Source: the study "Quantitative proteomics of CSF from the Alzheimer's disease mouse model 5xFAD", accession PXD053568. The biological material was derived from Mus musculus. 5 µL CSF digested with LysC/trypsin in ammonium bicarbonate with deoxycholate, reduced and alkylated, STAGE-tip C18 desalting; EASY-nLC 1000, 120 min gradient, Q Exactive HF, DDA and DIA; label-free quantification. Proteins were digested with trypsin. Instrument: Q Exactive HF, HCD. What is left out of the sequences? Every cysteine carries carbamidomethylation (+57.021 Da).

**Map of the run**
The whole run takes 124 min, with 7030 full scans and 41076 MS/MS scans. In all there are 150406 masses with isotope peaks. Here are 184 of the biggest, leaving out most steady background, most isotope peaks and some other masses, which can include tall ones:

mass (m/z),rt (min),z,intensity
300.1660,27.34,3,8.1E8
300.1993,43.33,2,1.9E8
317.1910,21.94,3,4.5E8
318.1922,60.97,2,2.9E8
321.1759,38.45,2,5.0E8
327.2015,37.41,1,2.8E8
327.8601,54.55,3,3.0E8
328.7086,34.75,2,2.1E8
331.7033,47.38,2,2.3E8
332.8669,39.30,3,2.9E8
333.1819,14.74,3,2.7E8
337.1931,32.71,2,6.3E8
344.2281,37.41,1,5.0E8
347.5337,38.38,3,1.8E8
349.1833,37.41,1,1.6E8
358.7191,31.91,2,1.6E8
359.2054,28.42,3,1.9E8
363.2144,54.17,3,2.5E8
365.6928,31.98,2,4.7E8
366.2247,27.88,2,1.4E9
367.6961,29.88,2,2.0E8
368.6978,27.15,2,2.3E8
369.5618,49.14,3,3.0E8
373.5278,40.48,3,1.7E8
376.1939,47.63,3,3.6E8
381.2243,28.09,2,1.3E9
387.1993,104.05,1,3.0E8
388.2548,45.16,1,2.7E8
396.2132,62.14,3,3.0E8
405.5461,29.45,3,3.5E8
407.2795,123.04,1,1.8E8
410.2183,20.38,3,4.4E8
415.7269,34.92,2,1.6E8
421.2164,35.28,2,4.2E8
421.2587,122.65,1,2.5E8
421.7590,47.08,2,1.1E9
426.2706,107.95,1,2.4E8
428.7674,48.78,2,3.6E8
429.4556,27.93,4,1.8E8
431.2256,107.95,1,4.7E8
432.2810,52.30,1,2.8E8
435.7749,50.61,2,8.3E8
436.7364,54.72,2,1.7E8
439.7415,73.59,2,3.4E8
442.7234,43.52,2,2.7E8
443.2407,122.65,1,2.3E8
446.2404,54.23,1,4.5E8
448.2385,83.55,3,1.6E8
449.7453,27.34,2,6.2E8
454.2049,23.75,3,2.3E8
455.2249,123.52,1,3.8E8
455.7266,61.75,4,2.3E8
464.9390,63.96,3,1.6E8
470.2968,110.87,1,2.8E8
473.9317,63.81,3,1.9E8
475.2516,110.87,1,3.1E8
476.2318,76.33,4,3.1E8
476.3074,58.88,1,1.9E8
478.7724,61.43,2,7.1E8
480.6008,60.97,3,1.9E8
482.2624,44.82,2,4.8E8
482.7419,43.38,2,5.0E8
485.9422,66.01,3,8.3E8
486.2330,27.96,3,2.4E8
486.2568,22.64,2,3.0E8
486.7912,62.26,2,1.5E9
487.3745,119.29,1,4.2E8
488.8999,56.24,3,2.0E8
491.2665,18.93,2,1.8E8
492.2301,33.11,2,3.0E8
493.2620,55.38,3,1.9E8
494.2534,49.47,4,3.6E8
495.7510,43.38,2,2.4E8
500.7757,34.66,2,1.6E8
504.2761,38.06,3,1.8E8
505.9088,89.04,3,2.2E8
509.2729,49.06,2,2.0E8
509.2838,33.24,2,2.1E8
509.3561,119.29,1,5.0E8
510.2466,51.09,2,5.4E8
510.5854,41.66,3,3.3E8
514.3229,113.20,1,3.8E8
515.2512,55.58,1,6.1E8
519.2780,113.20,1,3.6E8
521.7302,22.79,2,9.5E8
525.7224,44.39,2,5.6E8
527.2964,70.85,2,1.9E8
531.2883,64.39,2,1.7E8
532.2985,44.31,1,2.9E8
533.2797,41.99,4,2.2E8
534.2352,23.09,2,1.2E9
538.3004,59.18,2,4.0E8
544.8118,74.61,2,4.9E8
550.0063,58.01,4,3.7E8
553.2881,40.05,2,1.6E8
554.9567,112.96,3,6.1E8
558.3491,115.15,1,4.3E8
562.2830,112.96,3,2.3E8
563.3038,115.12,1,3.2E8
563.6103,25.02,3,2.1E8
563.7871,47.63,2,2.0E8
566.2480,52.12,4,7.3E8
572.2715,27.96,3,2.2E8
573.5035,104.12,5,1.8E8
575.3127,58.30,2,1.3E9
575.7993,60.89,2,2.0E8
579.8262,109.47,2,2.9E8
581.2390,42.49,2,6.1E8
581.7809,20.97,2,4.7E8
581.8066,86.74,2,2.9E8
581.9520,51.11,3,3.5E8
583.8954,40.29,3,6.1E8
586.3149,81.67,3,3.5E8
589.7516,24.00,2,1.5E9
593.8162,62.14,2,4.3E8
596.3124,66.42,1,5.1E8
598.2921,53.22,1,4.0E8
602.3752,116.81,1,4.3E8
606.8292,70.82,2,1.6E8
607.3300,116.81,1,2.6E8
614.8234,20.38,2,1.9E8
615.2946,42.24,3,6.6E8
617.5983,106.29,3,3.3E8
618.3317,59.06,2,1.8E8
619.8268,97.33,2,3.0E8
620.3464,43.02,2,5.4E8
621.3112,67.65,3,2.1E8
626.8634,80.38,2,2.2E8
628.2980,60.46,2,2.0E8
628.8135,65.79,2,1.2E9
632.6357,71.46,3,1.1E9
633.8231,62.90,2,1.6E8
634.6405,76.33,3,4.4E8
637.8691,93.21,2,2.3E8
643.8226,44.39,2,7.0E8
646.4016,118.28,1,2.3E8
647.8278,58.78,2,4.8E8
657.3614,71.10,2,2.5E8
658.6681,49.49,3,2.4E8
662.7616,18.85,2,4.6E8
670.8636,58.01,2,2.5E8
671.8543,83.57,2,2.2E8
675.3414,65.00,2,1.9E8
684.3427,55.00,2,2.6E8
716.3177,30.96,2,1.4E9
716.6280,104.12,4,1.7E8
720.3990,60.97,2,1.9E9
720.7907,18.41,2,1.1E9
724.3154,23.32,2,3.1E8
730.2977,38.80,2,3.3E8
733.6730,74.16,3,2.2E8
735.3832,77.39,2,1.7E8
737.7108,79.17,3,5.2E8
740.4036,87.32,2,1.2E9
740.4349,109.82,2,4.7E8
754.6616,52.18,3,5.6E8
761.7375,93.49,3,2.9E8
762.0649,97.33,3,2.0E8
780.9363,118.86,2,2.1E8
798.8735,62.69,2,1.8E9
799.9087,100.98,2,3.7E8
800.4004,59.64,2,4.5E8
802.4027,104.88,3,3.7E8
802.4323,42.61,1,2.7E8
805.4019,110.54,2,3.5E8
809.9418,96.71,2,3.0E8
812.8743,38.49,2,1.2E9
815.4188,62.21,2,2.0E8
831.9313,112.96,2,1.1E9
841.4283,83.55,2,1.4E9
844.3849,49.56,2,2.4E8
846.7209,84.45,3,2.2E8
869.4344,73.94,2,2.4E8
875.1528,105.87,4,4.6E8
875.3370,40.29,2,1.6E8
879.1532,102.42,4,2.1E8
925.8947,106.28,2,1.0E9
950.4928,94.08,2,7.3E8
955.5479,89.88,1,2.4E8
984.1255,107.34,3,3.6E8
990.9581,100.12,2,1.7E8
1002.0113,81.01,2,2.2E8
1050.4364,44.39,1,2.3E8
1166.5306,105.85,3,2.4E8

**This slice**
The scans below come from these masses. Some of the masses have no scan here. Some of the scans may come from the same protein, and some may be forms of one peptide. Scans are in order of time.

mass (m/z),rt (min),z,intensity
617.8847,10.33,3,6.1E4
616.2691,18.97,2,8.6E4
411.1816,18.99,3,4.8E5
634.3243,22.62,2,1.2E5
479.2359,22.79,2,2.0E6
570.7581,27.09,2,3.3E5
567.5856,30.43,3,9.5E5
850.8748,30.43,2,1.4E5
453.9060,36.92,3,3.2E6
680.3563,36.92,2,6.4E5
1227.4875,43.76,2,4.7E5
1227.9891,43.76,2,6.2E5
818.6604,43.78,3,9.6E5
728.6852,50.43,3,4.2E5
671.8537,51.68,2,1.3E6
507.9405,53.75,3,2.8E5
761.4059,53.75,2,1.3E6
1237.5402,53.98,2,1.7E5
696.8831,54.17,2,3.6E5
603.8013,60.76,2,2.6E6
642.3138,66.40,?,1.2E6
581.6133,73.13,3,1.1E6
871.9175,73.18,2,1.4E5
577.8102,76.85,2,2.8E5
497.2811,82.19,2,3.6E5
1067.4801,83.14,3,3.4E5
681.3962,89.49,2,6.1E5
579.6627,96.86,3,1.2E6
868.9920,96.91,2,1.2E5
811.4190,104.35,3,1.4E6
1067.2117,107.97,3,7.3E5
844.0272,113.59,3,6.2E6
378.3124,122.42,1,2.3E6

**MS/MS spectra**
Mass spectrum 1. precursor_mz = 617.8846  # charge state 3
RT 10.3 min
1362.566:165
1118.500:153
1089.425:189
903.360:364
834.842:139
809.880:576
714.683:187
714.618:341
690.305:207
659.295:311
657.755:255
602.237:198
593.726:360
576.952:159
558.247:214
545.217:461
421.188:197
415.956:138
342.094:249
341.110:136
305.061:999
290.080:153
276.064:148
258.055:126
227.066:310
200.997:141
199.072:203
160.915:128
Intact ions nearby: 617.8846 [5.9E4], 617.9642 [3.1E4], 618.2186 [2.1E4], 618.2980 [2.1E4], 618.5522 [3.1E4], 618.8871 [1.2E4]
Rank 1: EDDCENGEDETHCNK
Reliability: probable, 90%
Peak assignments: 227.07 b2-H2O; 276.06 int DC; 290.08 int CE; 342.09 b3-H2O; 421.19 y3; 545.22 y9++; 558.25 y4; 593.73 y10-NH3++; 602.24 y10++; 657.76 y11-H2O++; 659.30 y5; 903.36 y7; 1089.43 y9

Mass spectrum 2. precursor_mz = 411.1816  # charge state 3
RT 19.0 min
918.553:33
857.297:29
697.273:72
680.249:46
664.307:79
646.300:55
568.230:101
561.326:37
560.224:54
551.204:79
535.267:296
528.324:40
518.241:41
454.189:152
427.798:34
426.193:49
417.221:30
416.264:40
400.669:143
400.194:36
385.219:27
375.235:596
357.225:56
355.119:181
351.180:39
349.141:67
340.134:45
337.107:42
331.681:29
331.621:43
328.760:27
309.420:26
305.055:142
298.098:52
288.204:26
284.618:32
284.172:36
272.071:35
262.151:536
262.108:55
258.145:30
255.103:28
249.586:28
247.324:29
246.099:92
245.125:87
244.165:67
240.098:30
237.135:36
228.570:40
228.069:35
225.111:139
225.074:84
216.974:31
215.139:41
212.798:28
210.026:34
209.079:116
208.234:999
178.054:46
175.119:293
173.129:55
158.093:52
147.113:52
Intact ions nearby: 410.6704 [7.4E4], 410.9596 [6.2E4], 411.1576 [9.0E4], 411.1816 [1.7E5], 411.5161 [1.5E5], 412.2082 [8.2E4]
Rank 1: GCHVNECLSR
Reliability: secure, 99%
Peak assignments: 158.09 y1-NH3; 175.12 y1; 237.14 int HV; 245.13 y2-NH3; 262.15 y2; 284.62 b5++; 298.10 int CH; 337.11 b3-H2O; 340.13 b6-H2O++; 349.14 b6++; 351.18 int HVN; 355.12 b3; 357.23 y3-H2O; 375.24 y3; 426.19 a4; 454.19 b4; 518.24 y4-NH3; 535.27 y4; 551.20 b5-NH3; 568.23 b5; 646.30 y5-H2O; 664.31 y5; 680.25 b6-NH3; 697.27 b6; 857.30 b7

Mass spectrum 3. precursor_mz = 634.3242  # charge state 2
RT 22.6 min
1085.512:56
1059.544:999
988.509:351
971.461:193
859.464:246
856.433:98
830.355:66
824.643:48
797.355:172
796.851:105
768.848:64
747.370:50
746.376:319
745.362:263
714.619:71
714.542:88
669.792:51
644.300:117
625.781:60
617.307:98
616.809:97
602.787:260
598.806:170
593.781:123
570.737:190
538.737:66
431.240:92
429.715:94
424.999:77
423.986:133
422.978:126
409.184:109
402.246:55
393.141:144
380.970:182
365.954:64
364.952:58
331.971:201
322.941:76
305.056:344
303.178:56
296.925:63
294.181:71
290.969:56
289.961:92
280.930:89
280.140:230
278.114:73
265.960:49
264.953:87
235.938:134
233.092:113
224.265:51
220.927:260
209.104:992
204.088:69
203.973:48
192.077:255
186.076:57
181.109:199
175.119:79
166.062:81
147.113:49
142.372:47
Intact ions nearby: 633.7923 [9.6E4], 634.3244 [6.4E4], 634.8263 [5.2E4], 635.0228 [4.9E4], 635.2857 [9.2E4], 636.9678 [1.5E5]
Rank 1: AHAELSQEVQR
Reliability: secure, 99%
Peak assignments: 175.12 y1; 181.11 a2; 209.10 b2; 280.14 b3; 303.18 y2; 402.25 y3; 409.18 b4; 598.81 y10++; 746.38 y6; 859.46 y7; 988.51 y8; 1059.54 y9

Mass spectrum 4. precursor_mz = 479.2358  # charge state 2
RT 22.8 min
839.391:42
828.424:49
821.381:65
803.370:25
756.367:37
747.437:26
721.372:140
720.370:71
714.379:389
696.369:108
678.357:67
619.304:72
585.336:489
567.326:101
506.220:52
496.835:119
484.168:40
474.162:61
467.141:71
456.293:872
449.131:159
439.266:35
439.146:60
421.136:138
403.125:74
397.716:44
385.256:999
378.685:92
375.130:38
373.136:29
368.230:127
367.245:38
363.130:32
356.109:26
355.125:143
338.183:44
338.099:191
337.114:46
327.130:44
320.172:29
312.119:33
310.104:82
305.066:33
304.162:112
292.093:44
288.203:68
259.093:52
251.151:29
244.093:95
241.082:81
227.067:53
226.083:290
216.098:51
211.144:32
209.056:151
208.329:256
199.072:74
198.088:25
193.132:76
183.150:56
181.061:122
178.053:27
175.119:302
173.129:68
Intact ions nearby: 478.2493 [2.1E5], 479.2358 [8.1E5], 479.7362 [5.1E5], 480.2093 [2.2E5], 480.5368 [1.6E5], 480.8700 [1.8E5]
Rank 1: ENEEAPLR
Reliability: secure, 99%
Peak assignments: 175.12 y1; 183.15 int PL-CO; 211.14 int PL; 216.10 a2; 226.08 b2-H2O; 227.07 b2-NH3; 241.08 int EE-H2O; 244.09 b2; 259.09 int EE; 288.20 y2; 355.13 b3-H2O; 356.11 b3-NH3; 367.25 y3-H2O; 368.23 y3-NH3; 373.14 b3; 385.26 y3; 439.27 y4-NH3; 456.29 y4; 484.17 b4-H2O; 567.33 y5-H2O; 585.34 y5; 696.37 y6-H2O; 714.38 y6; 828.42 y7

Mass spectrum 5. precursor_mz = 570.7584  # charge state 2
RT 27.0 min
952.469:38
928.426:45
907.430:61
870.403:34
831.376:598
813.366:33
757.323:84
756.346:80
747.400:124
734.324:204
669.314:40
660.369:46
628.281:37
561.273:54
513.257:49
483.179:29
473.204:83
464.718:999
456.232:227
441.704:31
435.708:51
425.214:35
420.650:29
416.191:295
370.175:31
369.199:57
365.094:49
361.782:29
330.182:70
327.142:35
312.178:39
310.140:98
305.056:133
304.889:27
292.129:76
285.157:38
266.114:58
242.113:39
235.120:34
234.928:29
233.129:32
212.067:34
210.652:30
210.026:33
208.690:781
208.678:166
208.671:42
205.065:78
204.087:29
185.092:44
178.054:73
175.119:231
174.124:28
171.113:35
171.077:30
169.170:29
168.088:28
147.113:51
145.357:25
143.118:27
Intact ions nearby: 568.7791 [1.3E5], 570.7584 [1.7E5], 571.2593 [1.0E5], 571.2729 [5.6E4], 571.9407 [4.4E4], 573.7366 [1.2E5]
Rank 1: [-17.0265]-QTPPYDSGHR
Reliability: secure, 99%
Peak assignments: 175.12 y1; 185.09 a2; 292.13 b3-H2O; 310.14 b3; 312.18 y2; 369.20 y3; 416.19 y7++; 456.23 y4; 464.72 y8++; 473.20 int PPYD; 734.32 y6; 813.37 y7-H2O; 831.38 y7; 928.43 y8

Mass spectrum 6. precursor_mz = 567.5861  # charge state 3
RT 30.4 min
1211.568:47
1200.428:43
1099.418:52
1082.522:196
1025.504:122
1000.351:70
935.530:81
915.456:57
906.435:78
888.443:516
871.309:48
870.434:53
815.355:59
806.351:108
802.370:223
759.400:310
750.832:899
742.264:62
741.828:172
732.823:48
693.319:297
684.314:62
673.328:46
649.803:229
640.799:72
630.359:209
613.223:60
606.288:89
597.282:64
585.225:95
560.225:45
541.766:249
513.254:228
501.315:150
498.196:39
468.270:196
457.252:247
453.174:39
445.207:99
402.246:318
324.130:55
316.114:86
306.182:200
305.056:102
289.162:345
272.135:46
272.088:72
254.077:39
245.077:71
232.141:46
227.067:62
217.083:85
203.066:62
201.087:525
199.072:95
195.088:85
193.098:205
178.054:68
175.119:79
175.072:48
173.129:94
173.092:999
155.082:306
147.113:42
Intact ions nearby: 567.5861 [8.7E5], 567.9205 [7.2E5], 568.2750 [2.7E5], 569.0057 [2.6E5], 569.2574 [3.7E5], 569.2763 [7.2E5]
Rank 1: AEDSSEGHEEEVLGGR
Reliability: secure, 99%
Peak assignments: 173.09 a2; 175.07 int SS; 175.12 y1; 195.09 int GH; 199.07 int SE-H2O; 201.09 b2; 203.07 int DS; 217.08 int SE; 227.07 int ED-H2O; 232.14 y2; 245.08 int ED; 272.14 y3-NH3; 289.16 y3; 316.11 b3; 324.13 int EGH; 402.25 y4; 453.17 int EGHE; 501.32 y5; 513.25 y9++; 541.77 y10++; 597.28 y11-H2O++; 606.29 y11++; 630.36 y6; 640.80 y12-H2O++; 649.80 y12++; 684.31 y13-H2O++; 693.32 y13++; 741.83 y14-H2O++; 750.83 y14++; 759.40 y7; 806.35 y15-H2O++; 815.36 y15++; 870.43 y8-H2O; 888.44 y8; 1025.50 y9; 1082.52 y10; 1200.43 b11; 1211.57 y11

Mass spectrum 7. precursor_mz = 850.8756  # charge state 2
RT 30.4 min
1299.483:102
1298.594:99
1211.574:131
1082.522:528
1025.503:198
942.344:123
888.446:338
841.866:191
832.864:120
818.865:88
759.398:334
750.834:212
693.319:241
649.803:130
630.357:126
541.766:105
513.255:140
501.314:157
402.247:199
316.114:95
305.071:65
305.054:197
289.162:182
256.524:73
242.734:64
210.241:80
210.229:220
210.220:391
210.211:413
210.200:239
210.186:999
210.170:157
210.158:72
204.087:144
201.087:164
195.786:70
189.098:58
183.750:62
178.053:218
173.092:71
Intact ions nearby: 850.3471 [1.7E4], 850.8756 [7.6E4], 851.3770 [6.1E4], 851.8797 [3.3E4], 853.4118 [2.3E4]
The same neutral mass as scan 6, in a different charge state and at about the same time. Shared peaks include scan 6's y9, y9++, y10, y10++, y11, y12++, y13++ and y14++.
Rank 1: AEDSSEGHEEEVLGGR
Reliability: secure, 99%
Peak assignments: 173.09 a2; 201.09 b2; 289.16 y3; 316.11 b3; 402.25 y4; 501.31 y5; 513.26 y9++; 541.77 y10++; 630.36 y6; 649.80 y12++; 693.32 y13++; 750.83 y14++; 759.40 y7; 841.87 prec-H2O++; 888.45 y8; 942.34 b9; 1025.50 y9; 1082.52 y10; 1211.57 y11; 1298.59 y12

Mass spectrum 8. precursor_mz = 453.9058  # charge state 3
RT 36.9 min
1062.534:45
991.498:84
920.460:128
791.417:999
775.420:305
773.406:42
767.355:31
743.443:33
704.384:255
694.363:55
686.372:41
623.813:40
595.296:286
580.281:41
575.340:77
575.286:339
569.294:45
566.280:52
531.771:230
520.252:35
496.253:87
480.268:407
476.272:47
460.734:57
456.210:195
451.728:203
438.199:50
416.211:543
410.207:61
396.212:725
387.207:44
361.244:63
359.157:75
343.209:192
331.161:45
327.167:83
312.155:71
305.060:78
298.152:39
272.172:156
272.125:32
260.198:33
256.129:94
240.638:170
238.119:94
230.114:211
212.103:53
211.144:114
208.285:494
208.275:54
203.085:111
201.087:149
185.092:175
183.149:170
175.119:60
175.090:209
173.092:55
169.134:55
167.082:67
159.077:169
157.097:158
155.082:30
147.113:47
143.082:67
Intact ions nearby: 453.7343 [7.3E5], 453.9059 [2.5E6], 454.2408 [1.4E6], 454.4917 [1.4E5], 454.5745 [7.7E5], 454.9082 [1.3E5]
Rank 1: LPSAAEPVDHAPR
Reliability: secure, 99%
Peak assignments: 143.08 int AA; 157.10 int PS-CO; 159.08 int SA; 167.08 int PS-H2O; 173.09 int AE-CO; 175.12 y1; 183.15 a2; 185.09 int PS; 201.09 int AE; 211.14 b2; 212.10 int SAA-H2O; 230.11 int SAA; 238.12 int PSA-H2O; 240.64 y4++; 256.13 int PSA; 272.13 int AAE; 272.17 y2; 298.15 y5++; 312.16 int PVD; 327.17 int PSAA; 343.21 y3; 359.16 int SAAE; 387.21 y7-H2O++; 396.21 y7++; 416.21 y12+++; 451.73 y8-H2O++; 456.21 int PSAAE; 460.73 y8++; 480.27 y4; 496.25 y9++; 520.25 int PVDHA; 531.77 y10++; 566.28 y11-H2O++; 569.29 b6; 575.29 y11++; 595.30 y5; 623.81 y12++; 694.36 y6; 773.41 y7-H2O; 791.42 y7; 920.46 y8; 991.50 y9; 1062.53 y10

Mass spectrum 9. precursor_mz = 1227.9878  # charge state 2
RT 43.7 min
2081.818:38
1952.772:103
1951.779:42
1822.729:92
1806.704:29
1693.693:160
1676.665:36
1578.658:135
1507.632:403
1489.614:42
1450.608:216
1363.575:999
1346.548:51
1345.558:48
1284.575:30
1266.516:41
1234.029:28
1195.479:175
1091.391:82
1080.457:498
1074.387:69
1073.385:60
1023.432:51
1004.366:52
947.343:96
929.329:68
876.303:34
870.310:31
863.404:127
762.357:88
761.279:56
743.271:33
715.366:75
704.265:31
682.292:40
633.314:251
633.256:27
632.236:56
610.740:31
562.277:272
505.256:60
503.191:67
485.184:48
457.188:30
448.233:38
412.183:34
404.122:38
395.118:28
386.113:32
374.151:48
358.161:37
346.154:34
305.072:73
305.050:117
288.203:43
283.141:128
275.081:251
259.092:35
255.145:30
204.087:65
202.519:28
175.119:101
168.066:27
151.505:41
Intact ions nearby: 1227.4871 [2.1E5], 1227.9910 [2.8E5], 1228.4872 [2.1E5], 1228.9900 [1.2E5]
Rank 1: GGCVEEEDAGSPADGCTEAGGCLR as its M+1 isotope
Reliability: secure, 99%
Peak assignments: 175.12 y1; 259.09 int EE; 275.08 b3; 288.20 y2; 346.15 a4; 358.16 int VEE; 374.15 b4; 404.12 int ADGC; 448.23 y3; 485.18 b5-H2O; 503.19 b5; 505.26 y4; 562.28 y5; 632.24 b6; 633.31 y6; 682.29 y13++; 743.27 b7-H2O; 761.28 b7; 762.36 y7; 863.40 y8; 876.30 b8; 929.33 b9-H2O; 947.34 b9; 1004.37 b10; 1023.43 y9; 1073.39 b11-H2O; 1074.39 b11-H2O M+1; 1080.46 y10; 1091.39 b11; 1195.48 y11; 1266.52 y12; 1345.56 y13-H2O; 1346.55 y13-NH3; 1363.58 y13; 1450.61 y14; 1489.61 y15-H2O; 1507.63 y15; 1578.66 y16; 1676.67 y17-NH3; 1693.69 y17; 1822.73 y18; 1951.78 y19; 1952.77 y19 M+1

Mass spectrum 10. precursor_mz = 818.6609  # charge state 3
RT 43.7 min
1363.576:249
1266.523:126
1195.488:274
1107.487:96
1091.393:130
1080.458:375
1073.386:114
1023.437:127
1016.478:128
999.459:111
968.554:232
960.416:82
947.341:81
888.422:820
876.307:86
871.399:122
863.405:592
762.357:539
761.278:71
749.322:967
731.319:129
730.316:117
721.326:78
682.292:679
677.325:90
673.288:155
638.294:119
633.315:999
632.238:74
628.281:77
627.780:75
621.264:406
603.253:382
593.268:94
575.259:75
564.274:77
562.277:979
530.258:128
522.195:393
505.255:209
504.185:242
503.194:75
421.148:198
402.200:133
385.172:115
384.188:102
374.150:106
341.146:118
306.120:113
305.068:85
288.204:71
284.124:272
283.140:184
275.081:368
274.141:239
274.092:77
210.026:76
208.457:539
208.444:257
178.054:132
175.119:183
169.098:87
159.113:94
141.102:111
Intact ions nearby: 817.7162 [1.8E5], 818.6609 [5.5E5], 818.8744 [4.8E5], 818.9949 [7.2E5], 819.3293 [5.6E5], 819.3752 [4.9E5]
Rank 1: GGCVEEEDAGSPADGCTEAGGCLR
Reliability: secure, 99%
Peak assignments: 141.10 int PA-CO; 169.10 int PA; 175.12 y1; 275.08 b3; 284.12 int PAD; 288.20 y2; 341.15 int PADG; 374.15 b4; 503.19 b5; 505.26 y4; 562.28 y5; 632.24 b6; 633.32 y6; 673.29 y13-H2O++; 682.29 y13++; 761.28 b7; 762.36 y7; 863.41 y8; 876.31 b8; 947.34 b9; 1023.44 y9; 1073.39 b11-H2O; 1080.46 y10; 1091.39 b11; 1195.49 y11; 1266.52 y12; 1363.58 y13

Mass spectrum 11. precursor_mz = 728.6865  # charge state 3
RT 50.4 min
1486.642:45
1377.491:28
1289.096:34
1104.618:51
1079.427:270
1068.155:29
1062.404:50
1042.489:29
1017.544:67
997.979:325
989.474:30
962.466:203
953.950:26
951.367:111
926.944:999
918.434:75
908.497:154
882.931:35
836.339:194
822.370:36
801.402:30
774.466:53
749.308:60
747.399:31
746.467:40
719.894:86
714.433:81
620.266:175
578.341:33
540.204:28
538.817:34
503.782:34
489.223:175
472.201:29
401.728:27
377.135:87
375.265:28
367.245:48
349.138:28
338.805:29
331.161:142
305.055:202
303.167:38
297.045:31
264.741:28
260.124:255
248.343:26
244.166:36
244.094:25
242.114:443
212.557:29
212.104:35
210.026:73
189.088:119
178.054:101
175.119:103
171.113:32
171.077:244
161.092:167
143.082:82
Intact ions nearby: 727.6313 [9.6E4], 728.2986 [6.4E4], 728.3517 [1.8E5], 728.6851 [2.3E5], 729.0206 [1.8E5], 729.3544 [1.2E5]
Rank 1: TSAAPIRPNPVQDSEMGPCR as its M+1 isotope
Reliability: secure, 99%
Peak assignments: 143.08 int AA; 161.09 a2; 171.08 b2-H2O; 175.12 y1; 189.09 b2; 212.10 int PN; 242.11 b3-H2O; 244.09 int QD; 260.12 b3; 303.17 a4; 331.16 b4; 367.25 int PIR; 472.20 y4-NH3; 489.22 y4; 578.34 int PIRPN; 620.27 y5; 749.31 y6; 836.34 y7; 908.50 b9; 918.43 y16-NH3++; 926.94 y16++; 951.37 y8; 953.95 y17-NH3++; 962.47 y17++; 989.47 y18-NH3++; 997.98 y18++; 1062.40 y9-NH3; 1079.43 y9; 1104.62 b11; 1486.64 y13

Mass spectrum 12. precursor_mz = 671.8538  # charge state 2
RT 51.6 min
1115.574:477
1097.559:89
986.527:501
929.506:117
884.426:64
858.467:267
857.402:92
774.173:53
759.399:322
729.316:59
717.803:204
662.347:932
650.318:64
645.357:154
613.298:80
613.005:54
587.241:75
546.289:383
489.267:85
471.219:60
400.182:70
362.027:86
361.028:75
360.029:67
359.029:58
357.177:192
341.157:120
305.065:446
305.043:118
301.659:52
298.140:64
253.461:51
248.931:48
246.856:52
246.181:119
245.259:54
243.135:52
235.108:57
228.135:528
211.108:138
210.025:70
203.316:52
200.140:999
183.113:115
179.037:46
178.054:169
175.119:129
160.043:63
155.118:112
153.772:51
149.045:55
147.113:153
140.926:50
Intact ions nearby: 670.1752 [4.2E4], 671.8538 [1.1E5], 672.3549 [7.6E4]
Rank 1: NLEGAVNVGGADVK
Reliability: secure, 99%
Peak assignments: 147.11 y1; 200.14 a2; 211.11 b2-NH3; 228.14 b2; 243.14 int LE; 246.18 y2; 357.18 b3; 489.27 y5; 546.29 y6; 645.36 y7; 759.40 y8; 858.47 y9; 929.51 y10; 986.53 y11; 1097.56 y12-H2O; 1115.57 y12

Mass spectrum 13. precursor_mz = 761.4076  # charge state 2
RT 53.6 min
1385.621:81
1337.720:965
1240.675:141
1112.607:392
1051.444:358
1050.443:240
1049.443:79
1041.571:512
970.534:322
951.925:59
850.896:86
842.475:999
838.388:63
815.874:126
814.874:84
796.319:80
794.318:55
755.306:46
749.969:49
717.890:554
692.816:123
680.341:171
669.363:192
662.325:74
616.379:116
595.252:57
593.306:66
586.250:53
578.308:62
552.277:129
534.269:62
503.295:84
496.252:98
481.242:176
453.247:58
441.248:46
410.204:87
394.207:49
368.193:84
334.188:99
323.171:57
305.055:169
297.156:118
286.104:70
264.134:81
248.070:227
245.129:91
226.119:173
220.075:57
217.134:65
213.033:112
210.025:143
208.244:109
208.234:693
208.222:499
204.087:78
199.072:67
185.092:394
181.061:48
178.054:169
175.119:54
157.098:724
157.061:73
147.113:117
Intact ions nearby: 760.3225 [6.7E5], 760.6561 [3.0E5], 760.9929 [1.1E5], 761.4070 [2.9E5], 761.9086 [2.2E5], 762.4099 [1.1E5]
Rank 1: SPPQAAQPELSLQR
Reliability: secure, 99%
Peak assignments: 157.10 a2; 175.12 y1; 185.09 b2; 226.12 int PQ; 264.13 b3-H2O; 297.16 int PQA; 323.17 int PPQ; 368.19 int PQAA; 394.21 int PPQA; 410.20 b4; 453.25 a5; 481.24 b5; 496.25 int PQAAQ; 503.30 y4; 534.27 b6-H2O; 552.28 b6; 593.31 int PPQAAQ; 616.38 y5; 662.33 b7-H2O; 669.36 y12++; 680.34 b7; 717.89 y13++; 842.48 y7; 970.53 y8; 1041.57 y9; 1112.61 y10; 1240.68 y11; 1337.72 y12

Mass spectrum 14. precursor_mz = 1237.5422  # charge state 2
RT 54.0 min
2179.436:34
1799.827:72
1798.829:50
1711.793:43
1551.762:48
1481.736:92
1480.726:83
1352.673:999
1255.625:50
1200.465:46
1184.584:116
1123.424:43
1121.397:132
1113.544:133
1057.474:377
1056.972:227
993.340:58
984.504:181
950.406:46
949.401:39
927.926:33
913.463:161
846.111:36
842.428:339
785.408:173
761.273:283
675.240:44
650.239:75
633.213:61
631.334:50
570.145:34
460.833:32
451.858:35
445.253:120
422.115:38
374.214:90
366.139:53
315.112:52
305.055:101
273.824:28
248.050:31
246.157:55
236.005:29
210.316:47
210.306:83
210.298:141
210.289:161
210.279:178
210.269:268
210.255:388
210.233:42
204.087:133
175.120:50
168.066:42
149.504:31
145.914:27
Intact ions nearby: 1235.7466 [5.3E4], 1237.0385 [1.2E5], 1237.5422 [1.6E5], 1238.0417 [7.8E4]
Rank 1: SSGEPGCSCAQPAAEAAGPGWAQAR as its M+1 isotope
Reliability: secure, 99%
Peak assignments: 175.12 y1; 246.16 y2; 315.11 int PGC; 374.21 y3; 445.25 y4; 631.33 y5; 633.21 int PGCSCA; 675.24 b7; 785.41 y7; 842.43 y8; 913.46 y9; 984.50 y10; 993.34 b10; 1056.97 y21++; 1057.47 y21++ M+1; 1113.54 y11; 1121.40 b11; 1184.58 y12; 1255.63 y13; 1352.67 y14; 1480.73 y15; 1481.74 y15 M+1; 1551.76 y16; 1711.79 y17; 1798.83 y18; 1799.83 y18 M+1

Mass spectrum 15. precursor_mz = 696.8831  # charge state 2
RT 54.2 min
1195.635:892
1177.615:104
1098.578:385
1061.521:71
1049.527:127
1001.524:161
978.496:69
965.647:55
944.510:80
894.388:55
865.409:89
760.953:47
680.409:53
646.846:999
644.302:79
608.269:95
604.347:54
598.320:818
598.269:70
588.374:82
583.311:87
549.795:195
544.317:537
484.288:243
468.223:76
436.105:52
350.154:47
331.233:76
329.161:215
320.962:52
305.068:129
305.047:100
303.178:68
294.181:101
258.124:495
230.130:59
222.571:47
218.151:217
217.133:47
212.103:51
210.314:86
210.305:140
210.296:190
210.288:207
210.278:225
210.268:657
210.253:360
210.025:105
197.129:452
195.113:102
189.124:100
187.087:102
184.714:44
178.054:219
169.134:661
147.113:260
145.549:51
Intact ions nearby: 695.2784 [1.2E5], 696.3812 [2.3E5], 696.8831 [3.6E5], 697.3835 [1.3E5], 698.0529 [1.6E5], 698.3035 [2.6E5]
Rank 1: VPPPGPSGDGSLLAK as its M+1 isotope
Reliability: secure, 99%
Peak assignments: 147.11 y1; 169.13 a2; 195.11 int PP; 197.13 b2; 218.15 y2; 294.18 b3; 331.23 y3; 549.80 y12++; 588.37 y6; 598.32 y13++; 646.85 y14++; 944.51 y10; 1001.52 y11; 1061.52 b12; 1098.58 y12; 1177.62 y13-H2O; 1195.64 y13

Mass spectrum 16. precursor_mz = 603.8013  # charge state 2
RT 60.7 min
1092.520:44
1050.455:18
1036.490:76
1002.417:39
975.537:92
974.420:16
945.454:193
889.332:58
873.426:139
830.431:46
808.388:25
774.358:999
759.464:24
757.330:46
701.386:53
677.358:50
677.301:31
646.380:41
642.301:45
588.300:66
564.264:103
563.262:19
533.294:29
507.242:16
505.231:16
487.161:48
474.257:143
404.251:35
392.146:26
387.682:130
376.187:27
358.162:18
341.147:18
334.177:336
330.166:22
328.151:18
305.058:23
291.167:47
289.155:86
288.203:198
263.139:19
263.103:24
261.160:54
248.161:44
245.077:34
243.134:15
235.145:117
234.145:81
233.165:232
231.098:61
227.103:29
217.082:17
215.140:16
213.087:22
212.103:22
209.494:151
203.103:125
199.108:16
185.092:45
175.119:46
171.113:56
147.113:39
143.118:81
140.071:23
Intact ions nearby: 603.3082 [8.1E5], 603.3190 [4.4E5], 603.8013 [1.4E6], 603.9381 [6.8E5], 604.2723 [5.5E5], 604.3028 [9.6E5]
Rank 1: GLYVPNCDLR
Reliability: secure, 99%
Peak assignments: 143.12 a2; 171.11 b2; 175.12 y1; 212.10 int PN; 235.15 int YV-CO; 263.14 int YV; 288.20 y2; 334.18 b3; 387.68 y6++; 487.16 int PNCD; 563.26 y4; 677.30 y5; 757.33 y6-NH3; 774.36 y6; 873.43 y7; 1036.49 y8

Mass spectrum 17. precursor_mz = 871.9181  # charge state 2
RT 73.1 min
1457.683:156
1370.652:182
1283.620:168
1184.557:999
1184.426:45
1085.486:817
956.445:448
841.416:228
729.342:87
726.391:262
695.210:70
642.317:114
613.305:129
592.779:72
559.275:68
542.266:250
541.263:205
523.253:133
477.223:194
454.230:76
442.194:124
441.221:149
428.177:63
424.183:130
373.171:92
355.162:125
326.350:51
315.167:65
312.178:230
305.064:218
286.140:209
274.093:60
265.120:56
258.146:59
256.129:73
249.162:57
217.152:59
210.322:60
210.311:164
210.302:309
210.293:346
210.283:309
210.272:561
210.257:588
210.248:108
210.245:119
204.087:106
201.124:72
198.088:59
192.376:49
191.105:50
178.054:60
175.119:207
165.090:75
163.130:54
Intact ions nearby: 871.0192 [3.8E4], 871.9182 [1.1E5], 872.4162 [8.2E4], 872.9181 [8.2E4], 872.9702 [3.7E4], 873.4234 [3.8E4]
Rank 1: DGLSSVVEDDLATEHR
Reliability: secure, 99%
Peak assignments: 175.12 y1; 201.12 int LS; 258.15 a3; 286.14 b3; 312.18 y2; 355.16 b4-H2O; 373.17 b4; 441.22 y3; 442.19 b5-H2O; 541.26 b6-H2O; 542.27 y4; 559.28 b6; 592.78 y10++; 613.31 y5; 642.32 y11++; 726.39 y6; 729.34 y13++; 841.42 y7; 956.45 y8; 1085.49 y9; 1184.56 y10; 1283.62 y11; 1370.65 y12; 1457.68 y13

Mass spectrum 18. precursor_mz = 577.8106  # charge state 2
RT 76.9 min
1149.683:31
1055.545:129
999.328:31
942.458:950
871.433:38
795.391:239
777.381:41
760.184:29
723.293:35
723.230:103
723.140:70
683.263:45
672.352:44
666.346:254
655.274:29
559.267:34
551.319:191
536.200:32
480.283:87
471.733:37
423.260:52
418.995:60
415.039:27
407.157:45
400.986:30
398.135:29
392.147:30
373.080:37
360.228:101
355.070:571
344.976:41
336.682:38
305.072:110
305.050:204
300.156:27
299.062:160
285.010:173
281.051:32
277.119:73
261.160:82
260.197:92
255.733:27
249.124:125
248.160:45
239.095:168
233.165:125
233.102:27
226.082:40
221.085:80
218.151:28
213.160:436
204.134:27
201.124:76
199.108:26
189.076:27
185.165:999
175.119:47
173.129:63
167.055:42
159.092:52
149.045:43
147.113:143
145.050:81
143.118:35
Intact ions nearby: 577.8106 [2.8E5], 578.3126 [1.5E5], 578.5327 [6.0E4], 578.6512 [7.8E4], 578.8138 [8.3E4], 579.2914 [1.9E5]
Rank 1: VLFEDAGYLK
Reliability: secure, 99%
Peak assignments: 147.11 y1; 185.17 a2; 213.16 b2; 233.17 int LF-CO; 249.12 int FE-CO; 260.20 y2; 261.16 int LF; 277.12 int FE; 360.23 b3; 392.15 int FED; 407.16 int DAGY; 423.26 y3; 471.73 y8++; 480.28 y4; 551.32 y5; 666.35 y6; 777.38 y7-H2O; 795.39 y7; 942.46 y8; 1055.55 y9

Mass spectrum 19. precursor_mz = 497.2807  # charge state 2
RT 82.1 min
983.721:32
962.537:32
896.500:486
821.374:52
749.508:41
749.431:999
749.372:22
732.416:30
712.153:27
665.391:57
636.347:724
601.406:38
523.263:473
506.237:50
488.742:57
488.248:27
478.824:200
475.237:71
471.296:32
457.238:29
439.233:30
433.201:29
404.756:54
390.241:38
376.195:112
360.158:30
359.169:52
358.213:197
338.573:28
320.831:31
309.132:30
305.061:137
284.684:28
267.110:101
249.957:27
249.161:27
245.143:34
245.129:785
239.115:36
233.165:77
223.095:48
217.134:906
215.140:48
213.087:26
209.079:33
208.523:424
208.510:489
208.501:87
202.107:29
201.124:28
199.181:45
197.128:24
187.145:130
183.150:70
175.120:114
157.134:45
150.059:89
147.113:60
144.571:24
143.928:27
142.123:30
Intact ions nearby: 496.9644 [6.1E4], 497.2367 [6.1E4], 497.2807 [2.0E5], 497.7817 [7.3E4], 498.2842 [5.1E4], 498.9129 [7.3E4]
Rank 1: PFIIFSNR
Reliability: secure, 99%
Peak assignments: 175.12 y1; 217.13 a2; 245.13 b2; 358.21 b3; 359.17 y3-NH3; 376.20 y3; 471.30 b4; 506.24 y4-NH3; 523.26 y4; 636.35 y5; 749.43 y6; 896.50 y7

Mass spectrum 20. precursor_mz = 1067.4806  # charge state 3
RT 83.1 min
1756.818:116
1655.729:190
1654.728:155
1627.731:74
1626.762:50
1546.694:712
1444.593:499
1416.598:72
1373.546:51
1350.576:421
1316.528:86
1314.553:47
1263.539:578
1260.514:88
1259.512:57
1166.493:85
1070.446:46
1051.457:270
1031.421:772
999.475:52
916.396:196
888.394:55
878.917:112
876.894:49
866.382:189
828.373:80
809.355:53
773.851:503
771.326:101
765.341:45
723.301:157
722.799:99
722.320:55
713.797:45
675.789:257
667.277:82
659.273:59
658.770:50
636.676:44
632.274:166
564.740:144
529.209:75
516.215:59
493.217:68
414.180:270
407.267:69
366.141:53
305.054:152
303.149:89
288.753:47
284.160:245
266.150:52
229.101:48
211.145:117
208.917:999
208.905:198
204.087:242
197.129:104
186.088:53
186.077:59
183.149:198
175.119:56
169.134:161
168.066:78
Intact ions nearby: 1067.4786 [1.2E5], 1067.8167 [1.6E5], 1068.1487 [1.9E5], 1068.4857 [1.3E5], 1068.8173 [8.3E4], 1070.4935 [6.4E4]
Rank 1: RGPCWCVDPMGQPLPVSPDGQGSTQCSAR
Reliability: secure, 99%
Peak assignments: 169.13 int PV-CO; 175.12 y1; 183.15 int PL-CO; 186.09 int GQ; 197.13 int PV; 211.15 int PL; 229.10 int PM; 266.15 int PVS-H2O; 284.16 int PVS; 407.27 int PLPV; 414.18 int PMGQ; 493.22 y4; 516.22 b8++; 564.74 b9++; 632.27 y12++; 658.77 b11++; 659.27 b11++ M+1; 667.28 y13-NH3++; 675.79 y13++; 713.80 b12-H2O++; 722.32 y6; 722.80 b12++; 723.30 b12++ M+1; 765.34 y15-NH3++; 771.33 b13++; 773.85 y15++; 809.36 y7; 866.38 y8; 878.92 y17++; 888.39 a7; 916.40 b7; 1031.42 b8; 1051.46 y10; 1166.49 y11; 1259.51 b10; 1263.54 y12; 1316.53 b11; 1350.58 y13; 1416.60 a12; 1444.59 b12; 1546.69 y15; 1654.73 b14; 1655.73 b14 M+1; 1756.82 y17

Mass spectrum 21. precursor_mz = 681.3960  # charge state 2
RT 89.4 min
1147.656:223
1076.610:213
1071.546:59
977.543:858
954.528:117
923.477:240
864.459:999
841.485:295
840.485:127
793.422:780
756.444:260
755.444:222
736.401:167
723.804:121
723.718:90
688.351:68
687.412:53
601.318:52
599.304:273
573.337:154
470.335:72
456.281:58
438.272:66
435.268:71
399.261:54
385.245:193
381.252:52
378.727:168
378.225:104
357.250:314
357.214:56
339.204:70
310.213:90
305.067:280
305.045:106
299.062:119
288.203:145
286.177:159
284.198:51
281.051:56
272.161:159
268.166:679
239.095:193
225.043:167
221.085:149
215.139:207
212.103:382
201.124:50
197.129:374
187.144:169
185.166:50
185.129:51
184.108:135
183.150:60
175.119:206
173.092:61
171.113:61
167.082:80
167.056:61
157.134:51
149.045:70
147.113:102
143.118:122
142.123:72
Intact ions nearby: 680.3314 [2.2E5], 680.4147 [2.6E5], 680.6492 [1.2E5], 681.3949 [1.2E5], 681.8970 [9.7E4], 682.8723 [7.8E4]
Rank 1: LTAVLAGYGVELR
Reliability: secure, 99%
Peak assignments: 143.12 int AV-CO; 157.13 int LA-CO; 171.11 int AV; 173.09 int TA; 175.12 y1; 185.13 int LA; 187.14 a2; 197.13 b2-H2O; 215.14 b2; 268.17 b3-H2O; 272.16 int TAV; 284.20 int AVL; 286.18 b3; 288.20 y2; 357.25 a4; 385.25 b4; 573.34 y5; 736.40 y6; 793.42 y7; 864.46 y8; 977.54 y9; 1076.61 y10; 1147.66 y11

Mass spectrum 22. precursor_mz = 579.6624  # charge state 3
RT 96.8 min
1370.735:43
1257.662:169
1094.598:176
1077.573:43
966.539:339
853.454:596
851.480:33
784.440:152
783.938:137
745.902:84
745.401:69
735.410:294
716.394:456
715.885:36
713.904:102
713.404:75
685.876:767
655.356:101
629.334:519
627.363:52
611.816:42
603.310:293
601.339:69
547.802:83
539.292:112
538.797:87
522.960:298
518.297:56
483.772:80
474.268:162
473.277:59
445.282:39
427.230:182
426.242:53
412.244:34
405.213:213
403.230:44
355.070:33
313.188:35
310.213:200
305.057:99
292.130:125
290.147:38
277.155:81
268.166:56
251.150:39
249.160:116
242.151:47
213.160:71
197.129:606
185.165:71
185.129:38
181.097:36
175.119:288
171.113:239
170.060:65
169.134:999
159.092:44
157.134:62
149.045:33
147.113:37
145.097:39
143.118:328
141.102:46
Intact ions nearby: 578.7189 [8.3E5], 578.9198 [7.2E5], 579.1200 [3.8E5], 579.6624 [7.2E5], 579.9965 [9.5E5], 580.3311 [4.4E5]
Rank 1: VAPVLYQLHLEALDR
Reliability: secure, 99%
Peak assignments: 143.12 a2; 157.13 int AL-CO; 169.13 int PV-CO; 171.11 b2; 175.12 y1; 185.13 int AL; 185.17 int VL-CO; 197.13 int PV; 213.16 int VL; 242.15 int QL; 249.16 int LY-CO; 251.15 int LH; 268.17 b3; 277.16 int LY; 290.15 y2; 292.13 int YQ; 310.21 int PVL; 403.23 y3; 405.21 int LYQ; 427.23 y7++; 473.28 int PVLY; 474.27 y4; 483.77 y8++; 518.30 int LYQL; 522.96 y13+++; 538.80 y9-H2O++; 539.29 y9-NH3++; 547.80 y9++; 601.34 int PVLYQ; 603.31 y5; 629.33 y10++; 685.88 y11++; 716.39 y6; 735.41 y12++; 783.94 y13++; 784.44 y13++ M+1; 853.45 y7; 966.54 y8; 1077.57 y9-NH3; 1094.60 y9; 1257.66 y10; 1370.74 y11

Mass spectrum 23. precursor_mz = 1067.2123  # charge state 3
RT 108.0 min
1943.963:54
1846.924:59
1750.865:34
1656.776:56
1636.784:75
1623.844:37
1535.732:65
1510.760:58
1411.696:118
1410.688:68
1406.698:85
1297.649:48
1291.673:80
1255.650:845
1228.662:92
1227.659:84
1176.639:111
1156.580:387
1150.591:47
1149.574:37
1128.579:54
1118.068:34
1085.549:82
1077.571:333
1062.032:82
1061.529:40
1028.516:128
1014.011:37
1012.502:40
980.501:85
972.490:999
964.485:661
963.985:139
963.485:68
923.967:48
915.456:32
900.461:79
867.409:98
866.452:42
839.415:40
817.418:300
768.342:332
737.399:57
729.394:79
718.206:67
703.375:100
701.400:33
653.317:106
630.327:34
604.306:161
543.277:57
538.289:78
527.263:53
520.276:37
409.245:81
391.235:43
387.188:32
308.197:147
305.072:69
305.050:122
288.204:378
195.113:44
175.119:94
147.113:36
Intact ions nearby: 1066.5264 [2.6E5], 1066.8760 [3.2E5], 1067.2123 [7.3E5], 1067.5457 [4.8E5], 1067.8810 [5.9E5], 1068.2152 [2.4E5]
Rank 1: LFEHPLYQGAVPPLTEDDVLFNVNSDIR as its M+1 isotope
Reliability: secure, 99%
Peak assignments: 175.12 y1; 195.11 int PP; 288.20 y2; 308.20 int PPL; 409.25 int PPLT; 527.26 b4; 538.29 int PPLTE; 543.28 b9++; 604.31 y5; 630.33 int PLYQGA; 653.32 int PPLTED; 703.38 y6; 737.40 b6; 817.42 y7; 900.46 b7; 915.46 y16-NH3++; 923.97 y16++; 963.49 y17-H2O++; 963.99 y17-NH3++; 964.49 y8; 972.49 y17++; 1028.52 b8; 1061.53 b19++; 1062.03 b19++ M+1; 1077.57 y9; 1085.55 b9; 1118.07 b20++; 1128.58 a10; 1156.58 b10; 1176.64 y10; 1227.66 a11; 1228.66 a11 M+1; 1255.65 b11; 1291.67 y11; 1406.70 y12; 1535.73 y13; 1636.78 y14; 1846.92 y16; 1943.96 y17

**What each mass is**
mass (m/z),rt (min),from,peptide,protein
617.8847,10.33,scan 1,EDDCENGEDETHCNK,Lrp1
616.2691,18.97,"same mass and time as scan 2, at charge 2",GCHVNECLSR,Lrp1
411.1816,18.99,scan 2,GCHVNECLSR,Lrp1
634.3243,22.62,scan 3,AHAELSQEVQR,Gnptg
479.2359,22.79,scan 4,ENEEAPLR,Igfbp6
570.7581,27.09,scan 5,[-17.0265]-QTPPYDSGHR,Fam20c
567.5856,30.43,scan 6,AEDSSEGHEEEVLGGR,Ptprn
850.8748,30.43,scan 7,AEDSSEGHEEEVLGGR,Ptprn
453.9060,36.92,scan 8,LPSAAEPVDHAPR,Fam20c
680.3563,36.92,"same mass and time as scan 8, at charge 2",LPSAAEPVDHAPR,Fam20c
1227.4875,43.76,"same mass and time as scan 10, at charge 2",GGCVEEEDAGSPADGCTEAGGCLR,Igfbp6
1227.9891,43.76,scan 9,GGCVEEEDAGSPADGCTEAGGCLR as its M+1 isotope,Igfbp6
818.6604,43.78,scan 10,GGCVEEEDAGSPADGCTEAGGCLR,Igfbp6
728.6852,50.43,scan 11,TSAAPIRPNPVQDSEMGPCR as its M+1 isotope,Igfbp6
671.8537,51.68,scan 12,NLEGAVNVGGADVK,Ptprn
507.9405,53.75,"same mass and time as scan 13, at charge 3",SPPQAAQPELSLQR,Ptprn
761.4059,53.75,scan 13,SPPQAAQPELSLQR,Ptprn
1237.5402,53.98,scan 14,SSGEPGCSCAQPAAEAAGPGWAQAR as its M+1 isotope,Fam20c
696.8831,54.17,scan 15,VPPPGPSGDGSLLAK as its M+1 isotope,Fam20c
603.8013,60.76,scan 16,GLYVPNCDLR,Igfbp6
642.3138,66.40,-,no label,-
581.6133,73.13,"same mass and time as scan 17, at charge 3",DGLSSVVEDDLATEHR,Fam20c
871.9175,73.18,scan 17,DGLSSVVEDDLATEHR,Fam20c
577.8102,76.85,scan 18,VLFEDAGYLK,Gnptg
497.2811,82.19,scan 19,PFIIFSNR,Lrp1
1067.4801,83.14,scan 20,RGPCWCVDPMGQPLPVSPDGQGSTQCSAR,Igfbp6
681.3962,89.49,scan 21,LTAVLAGYGVELR,Ptprn
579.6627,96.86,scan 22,VAPVLYQLHLEALDR,Fam20c
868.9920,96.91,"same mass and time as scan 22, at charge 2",VAPVLYQLHLEALDR,Fam20c
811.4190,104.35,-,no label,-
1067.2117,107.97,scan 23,LFEHPLYQGAVPPLTEDDVLFNVNSDIR as its M+1 isotope,Fam20c
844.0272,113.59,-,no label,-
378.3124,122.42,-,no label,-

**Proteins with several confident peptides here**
- Scans 1, 2 and 19: 3 peptides of Prolow-density lipoprotein receptor-related protein 1 (Lrp1, Q91ZX7). These scans cover residues 1270-1277, 2719-2733 and 2939-2948 of its 4545 residues.
- Scans 3 and 18: 2 peptides of N-acetylglucosamine-1-phosphotransferase subunit gamma (Gnptg, Q6S5C2). These scans cover residues 211-220 and 248-258 of its 307 residues.
- Scans 4, 9, 10, 11, 16 and 20: 5 peptides of Insulin-like growth factor-binding protein 6 (Igfbp6, P47880). These scans cover residues 43-66, 89-96, 142-161, 182-191 and 207-235 of its 238 residues.
- Scans 5, 8, 14, 15, 17, 22 and 23: 7 peptides of Extracellular serine/threonine protein kinase FAM20C (Fam20c, Q5MJS3). These scans cover residues 40-64, 105-117, 144-186, 426-435, 529-543 and 559-574 of its 579 residues.
- Scans 6, 7, 12, 13 and 21: 4 peptides of Receptor-type tyrosine-protein phosphatase-like N (Ptprn, Q60673). These scans cover residues 304-319, 323-349 and 373-386 of its 979 residues.